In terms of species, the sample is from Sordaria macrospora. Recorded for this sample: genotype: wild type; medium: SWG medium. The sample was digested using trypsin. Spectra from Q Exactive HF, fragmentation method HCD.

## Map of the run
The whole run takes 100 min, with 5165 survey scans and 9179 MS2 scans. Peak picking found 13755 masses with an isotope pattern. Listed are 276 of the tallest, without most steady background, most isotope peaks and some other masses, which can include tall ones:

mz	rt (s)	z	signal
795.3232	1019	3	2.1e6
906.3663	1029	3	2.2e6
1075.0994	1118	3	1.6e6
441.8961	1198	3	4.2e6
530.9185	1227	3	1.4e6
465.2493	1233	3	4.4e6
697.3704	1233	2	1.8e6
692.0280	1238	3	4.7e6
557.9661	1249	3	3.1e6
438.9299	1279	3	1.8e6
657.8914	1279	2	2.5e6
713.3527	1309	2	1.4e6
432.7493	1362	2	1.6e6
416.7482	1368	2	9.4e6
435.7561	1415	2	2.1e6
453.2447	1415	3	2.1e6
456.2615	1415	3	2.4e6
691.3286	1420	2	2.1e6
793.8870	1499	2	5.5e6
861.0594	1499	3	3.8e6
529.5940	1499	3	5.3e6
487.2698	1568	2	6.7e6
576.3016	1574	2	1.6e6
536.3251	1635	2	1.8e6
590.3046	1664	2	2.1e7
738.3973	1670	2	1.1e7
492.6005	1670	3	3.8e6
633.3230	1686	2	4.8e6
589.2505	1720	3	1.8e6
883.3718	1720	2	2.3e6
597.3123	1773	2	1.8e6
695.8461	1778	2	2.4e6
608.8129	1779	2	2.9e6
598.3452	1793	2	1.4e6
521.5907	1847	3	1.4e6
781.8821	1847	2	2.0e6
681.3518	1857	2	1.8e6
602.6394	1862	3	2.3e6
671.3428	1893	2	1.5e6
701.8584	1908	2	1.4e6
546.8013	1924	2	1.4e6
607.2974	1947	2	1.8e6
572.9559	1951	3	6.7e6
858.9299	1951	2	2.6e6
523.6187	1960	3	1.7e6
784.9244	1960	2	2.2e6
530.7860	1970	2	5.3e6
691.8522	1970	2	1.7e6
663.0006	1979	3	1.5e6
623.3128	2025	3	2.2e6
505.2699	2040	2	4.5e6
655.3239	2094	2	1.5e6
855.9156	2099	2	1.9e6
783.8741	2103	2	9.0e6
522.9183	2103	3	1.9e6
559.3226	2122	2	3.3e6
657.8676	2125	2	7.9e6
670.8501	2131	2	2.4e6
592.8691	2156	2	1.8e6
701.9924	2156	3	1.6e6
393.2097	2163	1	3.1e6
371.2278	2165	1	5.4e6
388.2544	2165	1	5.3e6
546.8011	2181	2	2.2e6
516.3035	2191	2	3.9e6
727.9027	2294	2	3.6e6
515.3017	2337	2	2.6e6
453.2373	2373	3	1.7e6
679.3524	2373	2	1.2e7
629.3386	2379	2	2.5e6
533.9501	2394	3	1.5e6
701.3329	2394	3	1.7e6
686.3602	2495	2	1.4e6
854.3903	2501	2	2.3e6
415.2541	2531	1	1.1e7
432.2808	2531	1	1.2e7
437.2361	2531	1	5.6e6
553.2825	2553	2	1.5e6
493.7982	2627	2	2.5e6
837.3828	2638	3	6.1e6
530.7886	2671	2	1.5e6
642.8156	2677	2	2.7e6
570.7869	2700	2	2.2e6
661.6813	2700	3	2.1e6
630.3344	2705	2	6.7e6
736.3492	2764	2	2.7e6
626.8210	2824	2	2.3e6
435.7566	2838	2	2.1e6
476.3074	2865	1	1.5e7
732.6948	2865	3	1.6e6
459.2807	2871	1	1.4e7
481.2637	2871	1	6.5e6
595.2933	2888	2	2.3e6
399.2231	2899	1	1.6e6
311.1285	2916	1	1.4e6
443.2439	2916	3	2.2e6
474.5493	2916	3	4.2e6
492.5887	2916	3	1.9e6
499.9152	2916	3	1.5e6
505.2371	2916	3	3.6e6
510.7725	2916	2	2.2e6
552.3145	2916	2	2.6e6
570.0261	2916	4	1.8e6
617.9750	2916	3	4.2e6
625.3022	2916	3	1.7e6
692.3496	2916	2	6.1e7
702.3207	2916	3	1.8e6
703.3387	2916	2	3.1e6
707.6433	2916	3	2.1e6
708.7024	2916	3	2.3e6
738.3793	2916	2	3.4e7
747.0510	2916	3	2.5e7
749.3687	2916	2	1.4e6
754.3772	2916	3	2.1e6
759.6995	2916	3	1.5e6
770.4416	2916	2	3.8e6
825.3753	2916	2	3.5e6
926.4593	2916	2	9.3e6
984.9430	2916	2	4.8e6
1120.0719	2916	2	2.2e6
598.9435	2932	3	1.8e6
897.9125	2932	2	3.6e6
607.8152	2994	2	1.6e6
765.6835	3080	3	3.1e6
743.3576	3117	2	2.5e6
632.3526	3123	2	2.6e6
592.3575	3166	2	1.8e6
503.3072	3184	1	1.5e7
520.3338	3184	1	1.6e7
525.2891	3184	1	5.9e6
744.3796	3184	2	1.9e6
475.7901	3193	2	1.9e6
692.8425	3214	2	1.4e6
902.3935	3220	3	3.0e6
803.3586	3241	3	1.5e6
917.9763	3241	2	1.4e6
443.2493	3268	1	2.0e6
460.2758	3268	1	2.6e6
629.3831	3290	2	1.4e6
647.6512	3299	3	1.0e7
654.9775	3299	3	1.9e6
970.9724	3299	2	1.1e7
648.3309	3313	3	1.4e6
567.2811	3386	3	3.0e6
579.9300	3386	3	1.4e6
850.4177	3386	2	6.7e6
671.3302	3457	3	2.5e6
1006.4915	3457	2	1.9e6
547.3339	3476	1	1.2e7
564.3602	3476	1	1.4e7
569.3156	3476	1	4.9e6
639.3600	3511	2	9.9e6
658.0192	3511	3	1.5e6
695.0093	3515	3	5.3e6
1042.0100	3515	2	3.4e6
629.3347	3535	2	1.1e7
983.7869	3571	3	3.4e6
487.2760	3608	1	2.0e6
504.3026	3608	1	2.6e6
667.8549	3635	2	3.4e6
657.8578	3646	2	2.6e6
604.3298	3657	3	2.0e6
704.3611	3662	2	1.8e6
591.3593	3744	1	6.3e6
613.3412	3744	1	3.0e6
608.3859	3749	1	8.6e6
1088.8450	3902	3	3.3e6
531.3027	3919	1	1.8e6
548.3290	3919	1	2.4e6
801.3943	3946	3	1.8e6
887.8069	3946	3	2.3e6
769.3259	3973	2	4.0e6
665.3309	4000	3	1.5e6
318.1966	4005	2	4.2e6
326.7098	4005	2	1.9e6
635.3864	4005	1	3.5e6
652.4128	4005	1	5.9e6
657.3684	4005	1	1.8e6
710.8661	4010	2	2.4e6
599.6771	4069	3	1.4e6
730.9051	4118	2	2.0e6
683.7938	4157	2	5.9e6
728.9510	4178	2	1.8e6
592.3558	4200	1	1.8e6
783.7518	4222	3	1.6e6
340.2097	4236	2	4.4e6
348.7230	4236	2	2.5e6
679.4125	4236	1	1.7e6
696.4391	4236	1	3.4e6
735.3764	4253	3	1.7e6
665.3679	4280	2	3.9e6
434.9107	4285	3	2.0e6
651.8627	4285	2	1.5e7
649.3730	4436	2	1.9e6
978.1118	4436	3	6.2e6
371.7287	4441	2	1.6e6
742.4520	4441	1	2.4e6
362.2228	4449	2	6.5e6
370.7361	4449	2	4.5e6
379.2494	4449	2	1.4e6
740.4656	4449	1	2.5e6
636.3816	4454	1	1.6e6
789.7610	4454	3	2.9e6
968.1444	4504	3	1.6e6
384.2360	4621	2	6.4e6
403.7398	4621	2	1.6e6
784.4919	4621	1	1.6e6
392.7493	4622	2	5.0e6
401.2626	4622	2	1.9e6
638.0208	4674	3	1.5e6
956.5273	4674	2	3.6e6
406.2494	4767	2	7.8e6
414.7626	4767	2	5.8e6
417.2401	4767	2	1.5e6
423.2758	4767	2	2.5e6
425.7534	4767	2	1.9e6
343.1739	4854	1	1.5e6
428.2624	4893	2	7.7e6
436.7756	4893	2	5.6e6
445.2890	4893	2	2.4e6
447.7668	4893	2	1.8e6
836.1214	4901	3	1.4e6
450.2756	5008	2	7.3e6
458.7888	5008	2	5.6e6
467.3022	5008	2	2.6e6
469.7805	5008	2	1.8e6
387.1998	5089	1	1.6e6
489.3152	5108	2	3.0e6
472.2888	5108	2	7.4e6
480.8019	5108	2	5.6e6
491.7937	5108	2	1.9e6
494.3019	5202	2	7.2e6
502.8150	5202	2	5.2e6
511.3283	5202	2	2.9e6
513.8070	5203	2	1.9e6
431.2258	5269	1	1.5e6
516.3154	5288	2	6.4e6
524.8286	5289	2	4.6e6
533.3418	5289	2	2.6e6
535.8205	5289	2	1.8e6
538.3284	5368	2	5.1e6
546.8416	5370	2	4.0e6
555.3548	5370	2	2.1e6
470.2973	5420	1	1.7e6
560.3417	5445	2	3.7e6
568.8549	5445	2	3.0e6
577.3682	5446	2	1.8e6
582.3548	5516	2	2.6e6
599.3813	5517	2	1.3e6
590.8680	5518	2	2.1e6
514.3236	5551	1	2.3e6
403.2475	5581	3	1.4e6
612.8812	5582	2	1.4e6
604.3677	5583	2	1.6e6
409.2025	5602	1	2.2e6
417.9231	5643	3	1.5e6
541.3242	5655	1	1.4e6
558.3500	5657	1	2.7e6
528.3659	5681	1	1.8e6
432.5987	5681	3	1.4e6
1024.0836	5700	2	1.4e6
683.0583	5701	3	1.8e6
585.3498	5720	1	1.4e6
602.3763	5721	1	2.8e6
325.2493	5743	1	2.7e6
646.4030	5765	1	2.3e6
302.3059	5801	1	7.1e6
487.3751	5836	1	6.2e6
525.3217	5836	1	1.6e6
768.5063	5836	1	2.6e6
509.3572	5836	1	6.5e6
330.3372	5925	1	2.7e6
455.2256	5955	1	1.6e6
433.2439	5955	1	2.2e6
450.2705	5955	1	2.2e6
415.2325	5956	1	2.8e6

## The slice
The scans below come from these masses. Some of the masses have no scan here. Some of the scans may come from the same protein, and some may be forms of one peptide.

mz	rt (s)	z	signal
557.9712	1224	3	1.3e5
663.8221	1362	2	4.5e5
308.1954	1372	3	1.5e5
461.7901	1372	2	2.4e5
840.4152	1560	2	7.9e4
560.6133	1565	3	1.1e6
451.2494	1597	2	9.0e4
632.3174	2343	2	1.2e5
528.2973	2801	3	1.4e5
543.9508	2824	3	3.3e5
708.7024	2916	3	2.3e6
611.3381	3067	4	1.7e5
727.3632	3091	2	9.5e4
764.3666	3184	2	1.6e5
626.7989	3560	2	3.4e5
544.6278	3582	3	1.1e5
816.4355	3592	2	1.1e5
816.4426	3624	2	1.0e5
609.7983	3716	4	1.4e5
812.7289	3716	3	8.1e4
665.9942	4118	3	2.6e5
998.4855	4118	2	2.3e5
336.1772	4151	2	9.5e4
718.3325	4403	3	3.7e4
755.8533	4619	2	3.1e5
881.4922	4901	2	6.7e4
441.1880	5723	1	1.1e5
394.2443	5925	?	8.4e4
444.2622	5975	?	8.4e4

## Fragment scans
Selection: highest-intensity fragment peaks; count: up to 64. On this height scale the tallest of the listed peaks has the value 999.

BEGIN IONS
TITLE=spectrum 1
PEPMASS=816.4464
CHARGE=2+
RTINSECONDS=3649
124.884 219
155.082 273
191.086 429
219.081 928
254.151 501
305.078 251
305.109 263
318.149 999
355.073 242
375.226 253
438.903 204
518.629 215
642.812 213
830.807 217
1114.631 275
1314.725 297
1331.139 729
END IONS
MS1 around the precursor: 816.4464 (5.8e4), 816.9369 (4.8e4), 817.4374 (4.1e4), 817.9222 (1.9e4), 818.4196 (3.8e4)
Suggested sequence: M[Oxidation]AVAESLLNLGAADIK
Confidence: strong, 90%
Fragment annotation: b_2-CH4SO 155.082, a_2 191.086, b_2 219.081, b_3-CH4SO 254.151, b_3 318.149, y_3 375.226, y_11 1114.631, y_13 1314.725

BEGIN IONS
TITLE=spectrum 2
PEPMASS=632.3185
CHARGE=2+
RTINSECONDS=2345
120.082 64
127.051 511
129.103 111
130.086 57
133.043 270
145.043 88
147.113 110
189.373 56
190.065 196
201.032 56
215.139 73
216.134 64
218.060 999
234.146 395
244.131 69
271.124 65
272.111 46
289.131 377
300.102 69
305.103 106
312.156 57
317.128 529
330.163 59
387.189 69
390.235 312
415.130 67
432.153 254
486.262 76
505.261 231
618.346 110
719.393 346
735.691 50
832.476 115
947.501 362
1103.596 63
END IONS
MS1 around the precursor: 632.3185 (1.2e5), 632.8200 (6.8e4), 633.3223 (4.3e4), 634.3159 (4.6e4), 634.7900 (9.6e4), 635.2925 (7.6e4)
Suggested sequence: C[Carbamidomethyl]GVDLTLDGVSK
Confidence: very strong, 99%
Fragment annotation: y_1-H2O 129.103, y_1-NH3 130.086, a_1 133.043, y_1 147.113, a_2 190.065, LT internal 215.139, y_2-H2O 216.134, b_2 218.060, y_2 234.146, GVS internal 244.131, a_3 289.131, DLT-H2O internal 312.156, b_3 317.128, DLT internal 330.163, TLDG internal 387.189, y_4 390.235, b_4 432.153, y_5 505.261, y_6 618.346, y_7 719.393, y_8 832.476, y_9 947.501, y_11 1103.596

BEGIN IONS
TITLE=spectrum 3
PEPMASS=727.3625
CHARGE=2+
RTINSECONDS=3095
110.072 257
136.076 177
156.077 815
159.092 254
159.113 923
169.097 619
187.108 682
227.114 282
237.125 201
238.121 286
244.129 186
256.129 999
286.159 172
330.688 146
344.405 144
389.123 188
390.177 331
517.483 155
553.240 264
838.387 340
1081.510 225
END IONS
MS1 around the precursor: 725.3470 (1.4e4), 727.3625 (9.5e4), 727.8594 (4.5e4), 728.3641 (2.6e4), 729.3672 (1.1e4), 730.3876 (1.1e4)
Suggested sequence: VSSVSGVWVYYAH
Confidence: very strong, 99%
Fragment annotation: imm(H) 110.072, imm(Y) 136.076, y_1 156.077, imm(W) 159.092, a_2 159.113, b_2-H2O 169.097, b_2 187.108, y_2 227.114, VSG internal 244.129, b_3-H2O 256.129, y_3 390.177, y_4 553.240, y_6 838.387, y_9 1081.510

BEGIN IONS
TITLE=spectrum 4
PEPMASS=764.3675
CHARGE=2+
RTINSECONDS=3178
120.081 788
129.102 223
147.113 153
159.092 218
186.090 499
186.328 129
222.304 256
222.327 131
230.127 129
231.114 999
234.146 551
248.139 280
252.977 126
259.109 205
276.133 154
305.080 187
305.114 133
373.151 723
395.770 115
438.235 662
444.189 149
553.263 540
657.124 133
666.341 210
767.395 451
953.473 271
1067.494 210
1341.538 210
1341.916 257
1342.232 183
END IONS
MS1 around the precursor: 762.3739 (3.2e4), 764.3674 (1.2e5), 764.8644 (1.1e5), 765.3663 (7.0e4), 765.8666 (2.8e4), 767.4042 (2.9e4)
Suggested sequence: QFNANWTIDGFSK
Confidence: very strong, 99%
Fragment annotation: imm(F) 120.081, y_1-H2O 129.102, y_1 147.113, imm(W) 159.092, y_2 234.146, a_2 248.139, b_2-NH3 259.109, b_2 276.133, b_3-NH3 373.151, y_4 438.235, b_4-NH3 444.189, y_5 553.263, y_6 666.341, y_7 767.395, y_8 953.473

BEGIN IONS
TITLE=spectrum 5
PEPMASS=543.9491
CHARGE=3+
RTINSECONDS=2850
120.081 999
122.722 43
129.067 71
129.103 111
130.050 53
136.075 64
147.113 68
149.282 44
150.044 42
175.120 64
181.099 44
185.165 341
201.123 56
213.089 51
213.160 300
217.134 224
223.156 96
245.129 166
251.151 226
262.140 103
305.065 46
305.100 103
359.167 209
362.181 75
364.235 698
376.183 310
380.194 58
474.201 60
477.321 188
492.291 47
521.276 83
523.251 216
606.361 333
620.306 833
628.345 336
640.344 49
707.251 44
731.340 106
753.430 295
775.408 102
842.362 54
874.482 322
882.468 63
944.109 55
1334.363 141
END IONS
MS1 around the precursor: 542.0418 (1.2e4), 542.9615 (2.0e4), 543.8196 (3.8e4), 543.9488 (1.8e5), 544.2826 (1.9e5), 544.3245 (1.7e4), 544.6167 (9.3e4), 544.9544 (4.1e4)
Suggested sequence: LIHIEFEQPFNDK
Confidence: very strong, 99%
Fragment annotation: imm(F) 120.081, y_1-H2O 129.103, y_1 147.113, PF-CO internal 217.134, IH-CO internal 223.156, PF internal 245.129, IH internal 251.151, y_2 262.140, HIE-H2O internal 362.181, b_3 364.235, y_3 376.183, HIE internal 380.194, PFND internal 474.201, b_4 477.321, y_4 523.251, b_5 606.361, y_5 620.306, y_6-NH3 731.340, b_6 753.430, b_7 882.468

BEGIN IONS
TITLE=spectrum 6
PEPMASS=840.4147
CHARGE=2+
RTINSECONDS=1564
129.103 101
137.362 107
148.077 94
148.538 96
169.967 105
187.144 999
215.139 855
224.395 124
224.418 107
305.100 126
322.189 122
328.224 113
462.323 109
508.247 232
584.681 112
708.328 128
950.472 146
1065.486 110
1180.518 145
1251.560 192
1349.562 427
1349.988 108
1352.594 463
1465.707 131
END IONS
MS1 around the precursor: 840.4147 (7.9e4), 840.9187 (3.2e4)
Suggested sequence: TLLTADDNKAEGEFR
Confidence: very strong, 99%
Fragment annotation: a_2 187.144, b_2 215.139, y_2 322.189, b_3 328.224, y_4 508.247, y_6 708.328, y_8 950.472, y_9 1065.486, y_10 1180.518, y_11 1251.560, y_12 1352.594, y_13 1465.707

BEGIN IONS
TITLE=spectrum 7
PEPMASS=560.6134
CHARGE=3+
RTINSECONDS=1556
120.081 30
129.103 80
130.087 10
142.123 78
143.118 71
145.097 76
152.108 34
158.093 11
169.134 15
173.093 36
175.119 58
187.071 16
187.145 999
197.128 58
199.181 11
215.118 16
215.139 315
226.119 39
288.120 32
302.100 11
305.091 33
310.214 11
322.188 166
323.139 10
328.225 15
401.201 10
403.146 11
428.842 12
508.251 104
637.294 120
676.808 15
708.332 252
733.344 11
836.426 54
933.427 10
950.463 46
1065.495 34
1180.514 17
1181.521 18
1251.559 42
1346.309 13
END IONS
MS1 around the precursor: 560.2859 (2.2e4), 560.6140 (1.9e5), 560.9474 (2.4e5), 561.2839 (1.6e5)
The same neutral mass as scan 6, at another charge and at about the same time. The peaks in common include scan 6's b_3, y_2, y_4, y_6, y_8, y_9, y_10 and y_11.
Suggested sequence: TLLTADDNKAEGEFR
Confidence: very strong, 99%
Fragment annotation: imm(F) 120.081, TA-CO internal 145.097, y_1-NH3 158.093, TA internal 173.093, y_1 175.119, AD internal 187.071, a_2 187.145, b_2-H2O 197.128, b_2 215.139, y_3^2 226.119, TAD internal 288.120, ADD internal 302.100, b_3-H2O 310.214, y_2 322.188, b_3 328.225, LTAD internal 401.201, TADD internal 403.146, y_4 508.251, y_5 637.294, y_12^2 676.808, y_6 708.332, y_13^2 733.344, y_7 836.426, y_8 950.463, y_9 1065.495, y_10 1180.514, y_10 M+1 1181.521, y_11 1251.559

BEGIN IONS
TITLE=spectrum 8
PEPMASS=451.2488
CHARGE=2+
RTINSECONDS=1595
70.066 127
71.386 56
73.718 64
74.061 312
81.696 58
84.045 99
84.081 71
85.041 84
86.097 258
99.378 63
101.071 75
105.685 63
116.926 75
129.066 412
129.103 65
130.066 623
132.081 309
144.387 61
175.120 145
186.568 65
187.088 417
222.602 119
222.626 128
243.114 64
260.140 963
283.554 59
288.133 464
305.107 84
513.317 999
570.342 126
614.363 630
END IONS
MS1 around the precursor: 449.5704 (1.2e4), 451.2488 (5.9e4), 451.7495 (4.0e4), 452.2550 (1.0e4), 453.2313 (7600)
Suggested sequence: TWTPQLR
Confidence: moderate, 80%
Fragment annotation: imm(P) 70.066, a_1 74.061, imm(Q-NH3) 84.045, imm(L/I) 86.097, imm(Q) 101.071, y_1 175.120, a_2 260.140, b_2 288.133, y_4 513.317, y_5 614.363

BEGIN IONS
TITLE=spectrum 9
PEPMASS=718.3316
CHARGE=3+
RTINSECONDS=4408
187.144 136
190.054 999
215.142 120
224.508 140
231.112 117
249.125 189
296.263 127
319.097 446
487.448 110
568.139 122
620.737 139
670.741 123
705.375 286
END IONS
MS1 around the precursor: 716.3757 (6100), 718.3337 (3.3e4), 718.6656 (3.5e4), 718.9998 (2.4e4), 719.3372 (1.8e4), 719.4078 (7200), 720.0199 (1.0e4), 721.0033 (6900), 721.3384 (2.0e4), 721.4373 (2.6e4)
Suggested sequence: [Acetyl]-M[Oxidation]EFLTLTGSSC[Carbamidomethyl]YTASEAVK
Confidence: weak, 60%
Fragment annotation: b_1 190.054, b_2 319.097, y_7 705.375

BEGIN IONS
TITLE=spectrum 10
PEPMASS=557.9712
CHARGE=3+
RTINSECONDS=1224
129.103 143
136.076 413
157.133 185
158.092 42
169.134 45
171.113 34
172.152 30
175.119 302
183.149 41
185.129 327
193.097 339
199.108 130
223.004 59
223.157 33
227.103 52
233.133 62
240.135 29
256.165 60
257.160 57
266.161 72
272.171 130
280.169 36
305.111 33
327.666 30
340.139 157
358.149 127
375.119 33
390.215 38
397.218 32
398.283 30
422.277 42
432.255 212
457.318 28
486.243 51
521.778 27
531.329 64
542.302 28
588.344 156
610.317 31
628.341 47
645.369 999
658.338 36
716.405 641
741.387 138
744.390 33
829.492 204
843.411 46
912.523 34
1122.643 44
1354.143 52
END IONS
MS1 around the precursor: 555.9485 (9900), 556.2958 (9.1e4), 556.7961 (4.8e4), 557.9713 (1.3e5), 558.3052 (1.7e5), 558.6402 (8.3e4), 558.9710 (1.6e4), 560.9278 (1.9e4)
Suggested sequence: GYHKPIM[Oxidation]IAGGVGTVR
Confidence: very strong, 99%
Fragment annotation: imm(Y) 136.076, IA-CO internal 157.133, y_1-NH3 158.092, y_1 175.119, IA internal 185.129, a_2 193.097, y_2-NH3 257.160, HK internal 266.161, b_3-H2O 340.139, b_3 358.149, y_4 432.255, b_4 486.243, y_5 531.329, PIM[Oxidation]IA internal 542.302, y_6 588.344, y_7-NH3 628.341, y_7 645.369, y_8 716.405, y_9 829.492, b_7 843.411, y_10-CH4SO 912.523

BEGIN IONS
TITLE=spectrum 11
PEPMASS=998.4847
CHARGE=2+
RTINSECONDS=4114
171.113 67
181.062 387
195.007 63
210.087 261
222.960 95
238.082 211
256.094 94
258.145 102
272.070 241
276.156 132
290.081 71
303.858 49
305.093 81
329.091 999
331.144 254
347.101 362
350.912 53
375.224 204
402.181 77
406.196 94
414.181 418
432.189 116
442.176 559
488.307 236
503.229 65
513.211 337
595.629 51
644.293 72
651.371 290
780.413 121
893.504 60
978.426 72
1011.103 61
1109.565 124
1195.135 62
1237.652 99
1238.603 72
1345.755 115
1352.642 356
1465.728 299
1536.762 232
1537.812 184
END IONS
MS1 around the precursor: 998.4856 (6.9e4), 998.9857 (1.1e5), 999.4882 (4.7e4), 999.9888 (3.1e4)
Suggested sequence: EC[Carbamidomethyl]GLALDQSEIEYLVEK
Confidence: very strong, 99%
Fragment annotation: GL internal 171.113, y_2-H2O 258.145, b_2-H2O 272.070, y_2 276.156, b_2 290.081, b_3-H2O 329.091, C[Carbamidomethyl]GL internal 331.144, b_3 347.101, y_3 375.224, C[Carbamidomethyl]GLA internal 402.181, IEY internal 406.196, b_4-H2O 442.176, y_4 488.307, b_5-H2O 513.211, y_5 651.371, y_6 780.413, y_7 893.504, y_9 1109.565, y_10 1237.652, y_11 1352.642, y_12 1465.728, y_13 1536.762

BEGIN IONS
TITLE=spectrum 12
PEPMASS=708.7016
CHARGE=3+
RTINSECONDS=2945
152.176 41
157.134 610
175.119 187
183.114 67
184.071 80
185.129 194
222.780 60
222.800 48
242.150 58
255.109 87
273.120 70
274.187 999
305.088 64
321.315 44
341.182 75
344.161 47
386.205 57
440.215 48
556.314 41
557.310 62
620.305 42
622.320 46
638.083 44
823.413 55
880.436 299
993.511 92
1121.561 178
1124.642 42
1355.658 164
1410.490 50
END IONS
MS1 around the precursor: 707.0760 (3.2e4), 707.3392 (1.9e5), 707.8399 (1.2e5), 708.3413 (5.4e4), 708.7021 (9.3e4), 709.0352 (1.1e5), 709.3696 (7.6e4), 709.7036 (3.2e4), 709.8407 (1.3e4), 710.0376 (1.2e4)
Suggested sequence: ALGGSALAQSFGAIGHEAPDVR
Confidence: very strong, 99%
Fragment annotation: a_2 157.134, y_1 175.119, b_2 185.129, b_3 242.150, GGSA internal 273.120, y_2 274.187, b_5 386.205, y_5 557.310, y_7 823.413, y_8 880.436, y_9 993.511, y_11 1121.561, y_13 1355.658

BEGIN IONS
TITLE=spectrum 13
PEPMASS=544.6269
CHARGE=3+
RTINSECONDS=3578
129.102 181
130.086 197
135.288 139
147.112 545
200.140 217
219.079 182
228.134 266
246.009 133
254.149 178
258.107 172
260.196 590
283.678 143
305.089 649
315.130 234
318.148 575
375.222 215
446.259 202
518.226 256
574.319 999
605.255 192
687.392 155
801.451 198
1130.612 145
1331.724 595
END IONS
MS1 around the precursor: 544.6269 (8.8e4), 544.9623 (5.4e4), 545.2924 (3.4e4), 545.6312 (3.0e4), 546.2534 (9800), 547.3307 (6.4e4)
The same neutral mass as scan 1, in a different charge state. Shared peaks include scan 1's b_2, b_3 and y_3.
Suggested sequence: M[Oxidation]AVAESLLNLGAADIK
Confidence: very strong, 99%
Fragment annotation: y_1-H2O 129.102, y_1-NH3 130.086, y_1 147.112, LN-CO internal 200.140, b_2 219.079, LN internal 228.134, b_3-CH4SO 254.149, AAD internal 258.107, y_2 260.196, GAAD internal 315.130, b_3 318.148, y_3 375.222, y_4 446.259, b_5 518.226, y_6 574.319, b_6 605.255, y_7 687.392, y_8 801.451

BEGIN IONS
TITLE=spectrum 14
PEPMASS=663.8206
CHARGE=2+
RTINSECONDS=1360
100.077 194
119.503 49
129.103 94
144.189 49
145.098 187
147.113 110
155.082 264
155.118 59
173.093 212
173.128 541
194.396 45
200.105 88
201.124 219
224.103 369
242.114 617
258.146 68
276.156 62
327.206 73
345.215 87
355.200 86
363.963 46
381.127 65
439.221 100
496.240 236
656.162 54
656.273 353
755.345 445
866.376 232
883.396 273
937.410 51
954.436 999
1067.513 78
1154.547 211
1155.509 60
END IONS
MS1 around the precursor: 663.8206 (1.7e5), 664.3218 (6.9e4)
Suggested sequence: ATSIAQVC[Carbamidomethyl]GYEK
Confidence: very strong, 99%
Fragment annotation: y_1-H2O 129.103, a_2 145.098, y_1 147.113, b_2-H2O 155.082, b_2 173.093, SI-CO internal 173.128, AQ internal 200.105, SI internal 201.124, b_3-H2O 242.114, y_2-H2O 258.146, y_2 276.156, b_4-H2O 355.200, y_3 439.221, y_4 496.240, y_5 656.273, y_6 755.345, y_7-NH3 866.376, y_7 883.396, y_8-NH3 937.410, y_8 954.436, y_9 1067.513, y_10 1154.547

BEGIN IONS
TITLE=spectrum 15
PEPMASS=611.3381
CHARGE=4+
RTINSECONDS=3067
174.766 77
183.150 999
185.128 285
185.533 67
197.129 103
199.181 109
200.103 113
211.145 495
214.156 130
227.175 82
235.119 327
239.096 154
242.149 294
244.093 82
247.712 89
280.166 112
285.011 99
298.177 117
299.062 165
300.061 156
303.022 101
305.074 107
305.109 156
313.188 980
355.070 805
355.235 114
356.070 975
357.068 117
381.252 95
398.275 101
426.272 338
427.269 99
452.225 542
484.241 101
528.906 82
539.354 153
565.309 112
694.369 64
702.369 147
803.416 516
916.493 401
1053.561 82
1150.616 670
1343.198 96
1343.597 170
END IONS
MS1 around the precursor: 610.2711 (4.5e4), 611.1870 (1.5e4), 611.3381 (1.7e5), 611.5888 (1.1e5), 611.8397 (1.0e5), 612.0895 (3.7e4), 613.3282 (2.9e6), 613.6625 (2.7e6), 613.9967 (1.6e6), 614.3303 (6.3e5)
Suggested sequence: LAQLLPLSADQAAPHLTHIGYGR
Confidence: very strong, 99%
Fragment annotation: b_2 185.128, PLS-H2O internal 280.166, PLS internal 298.177, b_3 313.188, QLL internal 355.235, a_4 398.275, b_4 426.272, y_4 452.225, PLSAD internal 484.241, b_5 539.354, y_5 565.309, y_6 702.369, y_7 803.416, y_8 916.493, y_9 1053.561, y_10 1150.616

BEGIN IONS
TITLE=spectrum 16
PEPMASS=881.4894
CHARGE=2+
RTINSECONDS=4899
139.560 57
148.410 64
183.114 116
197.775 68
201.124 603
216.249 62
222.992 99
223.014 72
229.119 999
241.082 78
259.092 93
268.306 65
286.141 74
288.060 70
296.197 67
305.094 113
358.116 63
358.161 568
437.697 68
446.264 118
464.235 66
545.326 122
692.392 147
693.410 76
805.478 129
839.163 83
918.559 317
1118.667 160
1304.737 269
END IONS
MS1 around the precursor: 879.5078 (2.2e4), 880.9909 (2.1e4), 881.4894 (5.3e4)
Suggested sequence: VEEVGETVLLFVDLAK isolated at M+1
Confidence: very strong, 99%
Fragment annotation: a_2 201.124, b_2 229.119, EE-H2O internal 241.082, EE internal 259.092, b_3 358.161, y_4 446.264, y_5 545.326, y_6 692.392, y_13-H2O^2 693.410, y_7 805.478, y_8 918.559, y_10 1118.667, y_12 1304.737

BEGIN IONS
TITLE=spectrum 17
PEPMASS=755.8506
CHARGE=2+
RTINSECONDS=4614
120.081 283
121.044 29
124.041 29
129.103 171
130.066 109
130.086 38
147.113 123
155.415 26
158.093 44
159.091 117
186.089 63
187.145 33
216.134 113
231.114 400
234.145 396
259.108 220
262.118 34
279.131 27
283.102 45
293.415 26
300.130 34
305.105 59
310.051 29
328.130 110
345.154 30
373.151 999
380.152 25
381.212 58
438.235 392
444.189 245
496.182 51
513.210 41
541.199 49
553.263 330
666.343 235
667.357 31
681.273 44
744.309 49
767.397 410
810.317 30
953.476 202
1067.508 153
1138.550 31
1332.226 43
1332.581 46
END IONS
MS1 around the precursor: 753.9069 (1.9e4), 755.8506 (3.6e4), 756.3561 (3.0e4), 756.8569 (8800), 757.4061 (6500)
Relative to scan 4, this peptide measures about 17.03 Da lighter. Shared peaks include scan 4's y_1, y_2, y_4, y_5, y_6, y_7 and y_8.
Suggested sequence: [Gln->pyro-Glu]-QFNANWTIDGFSK
Confidence: very strong, 99%
Fragment annotation: imm(F) 120.081, y_1-H2O 129.103, y_1-NH3 130.086, y_1 147.113, NA-CO internal 158.093, imm(W) 159.091, NA internal 186.089, y_2-H2O 216.134, a_2 231.114, y_2 234.145, b_2 259.108, FN internal 262.118, NAN internal 300.130, a_3 345.154, b_3 373.151, y_3 381.212, y_4 438.235, b_4 444.189, b_5-NH3 541.199, y_5 553.263, y_6 666.343, b_6 744.309, y_7 767.397, y_8 953.476, y_9 1067.508, y_10 1138.550

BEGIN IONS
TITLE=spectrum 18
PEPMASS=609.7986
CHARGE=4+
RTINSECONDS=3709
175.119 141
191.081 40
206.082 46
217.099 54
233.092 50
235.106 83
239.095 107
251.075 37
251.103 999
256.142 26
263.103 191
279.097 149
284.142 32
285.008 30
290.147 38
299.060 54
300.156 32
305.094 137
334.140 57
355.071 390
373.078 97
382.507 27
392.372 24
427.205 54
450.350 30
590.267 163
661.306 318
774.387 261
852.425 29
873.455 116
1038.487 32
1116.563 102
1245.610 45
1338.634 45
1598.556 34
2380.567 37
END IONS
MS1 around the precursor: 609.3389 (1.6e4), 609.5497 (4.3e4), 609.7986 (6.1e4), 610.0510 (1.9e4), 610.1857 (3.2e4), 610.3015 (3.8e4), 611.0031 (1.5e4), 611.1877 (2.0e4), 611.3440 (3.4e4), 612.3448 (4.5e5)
Suggested sequence: DYFDALSQLHESGVVLAYHDR isolated at M+1
Confidence: very strong, 98%
Fragment annotation: y_1 175.119, AY internal 235.106, a_2 251.103, FD internal 263.103, b_2 279.097, y_2 290.147, DAL internal 300.156, FDA internal 334.140, y_3 427.205, y_4 590.267, y_5 661.306, y_6 774.387, y_7 873.455, y_10 1116.563, y_11 1245.610

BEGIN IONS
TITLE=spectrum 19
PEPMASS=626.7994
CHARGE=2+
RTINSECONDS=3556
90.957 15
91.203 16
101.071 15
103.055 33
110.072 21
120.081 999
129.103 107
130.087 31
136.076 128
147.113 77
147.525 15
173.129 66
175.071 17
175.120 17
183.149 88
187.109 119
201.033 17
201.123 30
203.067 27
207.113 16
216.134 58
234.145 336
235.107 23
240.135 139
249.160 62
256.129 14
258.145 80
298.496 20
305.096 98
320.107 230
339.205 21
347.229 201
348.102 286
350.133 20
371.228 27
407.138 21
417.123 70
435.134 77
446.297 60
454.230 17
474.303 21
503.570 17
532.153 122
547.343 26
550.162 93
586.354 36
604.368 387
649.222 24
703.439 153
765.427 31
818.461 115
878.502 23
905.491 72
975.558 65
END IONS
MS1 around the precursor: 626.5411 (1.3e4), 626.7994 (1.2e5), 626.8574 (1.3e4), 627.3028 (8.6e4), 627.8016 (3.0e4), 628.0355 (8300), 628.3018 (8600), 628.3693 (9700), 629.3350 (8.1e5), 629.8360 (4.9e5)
Suggested sequence: C[Pyro-carbamidomethyl]GFSDVGTVISK
Confidence: moderate, 75%
Fragment annotation: imm(F) 120.081, y_1-H2O 129.103, y_1-NH3 130.087, y_1 147.113, TV-CO internal 173.129, SD-CO internal 175.071, b_2 201.033, TV internal 201.123, SD internal 203.067, FS-CO internal 207.113, y_2-H2O 216.134, y_2 234.145, FS internal 235.107, VGT-H2O internal 240.135, VGT internal 258.145, a_3 320.107, y_3 347.229, b_3 348.102, FSD internal 350.133, GTVI internal 371.228, a_4 407.138, b_4-H2O 417.123, b_4 435.134, y_4 446.297, b_5-H2O 532.153, y_5 547.343, b_5 550.162, y_6-H2O 586.354, y_6 604.368, y_7 703.439, y_8 818.461, y_9 905.491

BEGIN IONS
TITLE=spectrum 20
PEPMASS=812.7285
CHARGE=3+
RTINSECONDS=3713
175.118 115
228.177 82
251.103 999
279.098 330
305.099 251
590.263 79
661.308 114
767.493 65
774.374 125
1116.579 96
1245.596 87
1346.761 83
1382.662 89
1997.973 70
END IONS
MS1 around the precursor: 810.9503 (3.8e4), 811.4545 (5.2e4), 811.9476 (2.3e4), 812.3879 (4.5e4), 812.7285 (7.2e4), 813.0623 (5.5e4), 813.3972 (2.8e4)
Suggested sequence: DYFDALSQLHESGVVLAYHDR isolated at M+1
Confidence: strong, 90%
Fragment annotation: y_1 175.118, a_2 251.103, b_2 279.098, y_4 590.263, y_5 661.308, y_6 774.374, y_10 1116.579, y_12 1382.662

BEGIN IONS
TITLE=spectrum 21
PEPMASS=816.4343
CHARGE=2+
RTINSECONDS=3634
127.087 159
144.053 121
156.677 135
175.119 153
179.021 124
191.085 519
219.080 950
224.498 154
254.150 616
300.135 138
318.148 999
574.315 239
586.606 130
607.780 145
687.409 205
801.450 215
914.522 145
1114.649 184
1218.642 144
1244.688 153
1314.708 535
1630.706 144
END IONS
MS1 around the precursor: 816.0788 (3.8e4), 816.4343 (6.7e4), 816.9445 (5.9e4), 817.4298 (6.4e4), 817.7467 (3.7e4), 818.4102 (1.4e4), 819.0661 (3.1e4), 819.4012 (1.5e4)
The same neutral mass as scan 13, at another charge. Recurring here: that scan's b_2, b_3, y_6, y_7 and y_8.
Suggested sequence: M[Oxidation]AVAESLLNLGAADIK
Confidence: strong, 90%
Fragment annotation: a_2 191.085, b_2 219.080, b_3-CH4SO 254.150, b_3-H2O 300.135, b_3 318.148, y_6 574.315, y_7 687.409, y_8 801.450, y_9 914.522, y_11 1114.649, y_13 1314.708

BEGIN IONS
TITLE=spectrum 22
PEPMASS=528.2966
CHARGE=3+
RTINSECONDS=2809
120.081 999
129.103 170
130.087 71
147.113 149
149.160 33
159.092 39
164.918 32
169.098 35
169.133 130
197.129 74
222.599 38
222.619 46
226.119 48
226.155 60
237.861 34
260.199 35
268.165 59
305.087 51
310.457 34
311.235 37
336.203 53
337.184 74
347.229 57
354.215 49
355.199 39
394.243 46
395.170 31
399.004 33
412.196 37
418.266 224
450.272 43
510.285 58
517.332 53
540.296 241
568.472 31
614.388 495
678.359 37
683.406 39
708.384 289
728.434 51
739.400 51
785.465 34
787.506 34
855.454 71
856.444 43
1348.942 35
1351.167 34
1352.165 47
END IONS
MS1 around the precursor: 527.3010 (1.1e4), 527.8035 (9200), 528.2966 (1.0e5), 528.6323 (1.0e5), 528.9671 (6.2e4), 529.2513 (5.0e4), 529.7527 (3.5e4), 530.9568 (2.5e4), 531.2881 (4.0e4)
Suggested sequence: KPQWPAFNPVASLK
Confidence: very strong, 99%
Fragment annotation: imm(F) 120.081, y_1-H2O 129.103, y_1-NH3 130.087, y_1 147.113, imm(W) 159.092, b_3-NH3^2 169.098, PV-CO internal 169.133, PV internal 197.129, PQ internal 226.119, b_2 226.155, y_2 260.199, PVA internal 268.165, b_3-H2O 336.203, b_3-NH3 337.184, y_3 347.229, b_3 354.215, PVAS internal 355.199, PQW internal 412.196, y_4 418.266, y_5 517.332, b_4 540.296, y_6 614.388, b_6 708.384, y_7 728.434, b_7 855.454

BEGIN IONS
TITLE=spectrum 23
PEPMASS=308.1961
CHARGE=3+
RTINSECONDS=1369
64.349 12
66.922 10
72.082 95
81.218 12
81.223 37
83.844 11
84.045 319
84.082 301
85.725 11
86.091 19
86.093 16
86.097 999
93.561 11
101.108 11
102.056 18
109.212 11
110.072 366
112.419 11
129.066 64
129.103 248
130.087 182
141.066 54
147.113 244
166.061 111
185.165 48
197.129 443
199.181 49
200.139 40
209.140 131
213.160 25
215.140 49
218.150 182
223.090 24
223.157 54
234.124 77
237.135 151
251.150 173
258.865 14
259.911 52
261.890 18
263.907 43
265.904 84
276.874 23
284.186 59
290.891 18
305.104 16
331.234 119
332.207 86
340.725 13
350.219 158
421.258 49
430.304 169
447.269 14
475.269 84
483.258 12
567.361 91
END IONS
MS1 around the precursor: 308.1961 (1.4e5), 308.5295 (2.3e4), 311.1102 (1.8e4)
Suggested sequence: ELIHVLAK
Confidence: very strong, 99%
Fragment annotation: imm(V) 72.082, imm(E-H2O) 84.045, imm(K-NH3) 84.082, imm(L/I) 86.097, imm(K) 101.108, a_1 102.056, imm(H) 110.072, y_1-H2O 129.103, y_1-NH3 130.087, y_1 147.113, VL-CO internal 185.165, y_2-H2O 200.139, HV-CO internal 209.140, VL internal 213.160, a_2 215.140, y_2 218.150, IH-CO internal 223.157, HV internal 237.135, IH internal 251.150, y_5^2 284.186, y_3 331.234, y_6^2 340.725, IHV internal 350.219, HVLA internal 421.258, y_4 430.304, b_4-H2O 475.269, y_5 567.361

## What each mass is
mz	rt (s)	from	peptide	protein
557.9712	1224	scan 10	GYHKPIM[Oxidation]IAGGVGTVR	Phosphoribosylformylglycinamidine synthase (A0A8S8ZIR4)
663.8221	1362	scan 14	ATSIAQVC[Carbamidomethyl]GYEK	Phosphoribosylformylglycinamidine synthase (A0A8S8ZIR4)
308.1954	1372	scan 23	ELIHVLAK	Phosphoribosylformylglycinamidine synthase (A0A8S8ZIR4)
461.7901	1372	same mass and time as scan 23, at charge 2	ELIHVLAK	Phosphoribosylformylglycinamidine synthase (A0A8S8ZIR4)
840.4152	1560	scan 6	TLLTADDNKAEGEFR	Phosphoribosylformylglycinamidine synthase (A0A8S8ZIR4)
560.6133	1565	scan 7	TLLTADDNKAEGEFR	Phosphoribosylformylglycinamidine synthase (A0A8S8ZIR4)
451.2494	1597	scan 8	TWTPQLR (uncertain)	Phosphoribosylformylglycinamidine synthase (A0A8S8ZIR4), if the peptide is right
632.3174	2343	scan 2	C[Carbamidomethyl]GVDLTLDGVSK	Phosphoribosylformylglycinamidine synthase (A0A8S8ZIR4)
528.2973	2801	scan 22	KPQWPAFNPVASLK	Phosphoribosylformylglycinamidine synthase (A0A8S8ZIR4)
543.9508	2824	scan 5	LIHIEFEQPFNDK	Phosphoribosylformylglycinamidine synthase (A0A8S8ZIR4)
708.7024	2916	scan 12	ALGGSALAQSFGAIGHEAPDVR	Phosphoribosylformylglycinamidine synthase (A0A8S8ZIR4)
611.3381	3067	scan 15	LAQLLPLSADQAAPHLTHIGYGR	Phosphoribosylformylglycinamidine synthase (A0A8S8ZIR4)
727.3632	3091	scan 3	VSSVSGVWVYYAH	Phosphoribosylformylglycinamidine synthase (A0A8S8ZIR4)
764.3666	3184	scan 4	QFNANWTIDGFSK	Phosphoribosylformylglycinamidine synthase (A0A8S8ZIR4)
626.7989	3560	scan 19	C[Pyro-carbamidomethyl]GFSDVGTVISK (uncertain)	Phosphoribosylformylglycinamidine synthase (A0A8S8ZIR4), if the peptide is right
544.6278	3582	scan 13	M[Oxidation]AVAESLLNLGAADIK	Phosphoribosylformylglycinamidine synthase (A0A8S8ZIR4)
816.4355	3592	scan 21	M[Oxidation]AVAESLLNLGAADIK	Phosphoribosylformylglycinamidine synthase (A0A8S8ZIR4)
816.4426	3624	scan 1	M[Oxidation]AVAESLLNLGAADIK	Phosphoribosylformylglycinamidine synthase (A0A8S8ZIR4)
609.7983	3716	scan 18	DYFDALSQLHESGVVLAYHDR isolated at M+1	Phosphoribosylformylglycinamidine synthase (A0A8S8ZIR4)
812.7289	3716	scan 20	DYFDALSQLHESGVVLAYHDR isolated at M+1	Phosphoribosylformylglycinamidine synthase (A0A8S8ZIR4)
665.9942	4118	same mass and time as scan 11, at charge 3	EC[Carbamidomethyl]GLALDQSEIEYLVEK	Phosphoribosylformylglycinamidine synthase (A0A8S8ZIR4)
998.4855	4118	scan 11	EC[Carbamidomethyl]GLALDQSEIEYLVEK	Phosphoribosylformylglycinamidine synthase (A0A8S8ZIR4)
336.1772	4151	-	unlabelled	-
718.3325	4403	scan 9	[Acetyl]-M[Oxidation]EFLTLTGSSC[Carbamidomethyl]YTASEAVK (uncertain)	Phosphoribosylformylglycinamidine synthase (A0A8S8ZIR4), if the peptide is right
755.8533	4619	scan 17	[Gln->pyro-Glu]-QFNANWTIDGFSK	Phosphoribosylformylglycinamidine synthase (A0A8S8ZIR4)
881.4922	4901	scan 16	VEEVGETVLLFVDLAK isolated at M+1	Phosphoribosylformylglycinamidine synthase (A0A8S8ZIR4)
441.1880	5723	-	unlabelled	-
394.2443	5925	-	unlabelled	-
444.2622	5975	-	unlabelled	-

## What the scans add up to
- Scans 1, 2, 3, 4, 5, 6, 7, 10, 11, 12, 13, 14, 15, 16, 17, 18, 20, 21, 22 and 23: 15 peptides of Phosphoribosylformylglycinamidine synthase (SMACR_03769, A0A8S8ZIR4). These scans cover residues 32-44, 56-78, 94-105, 115-127, 184-200, 228-240, 292-299, 398-428, 636-649, 746-761, 860-875, 879-900, 907-927 and 945-956 of its 1357 residues. Scans 8, 9 and 19 may belong here too.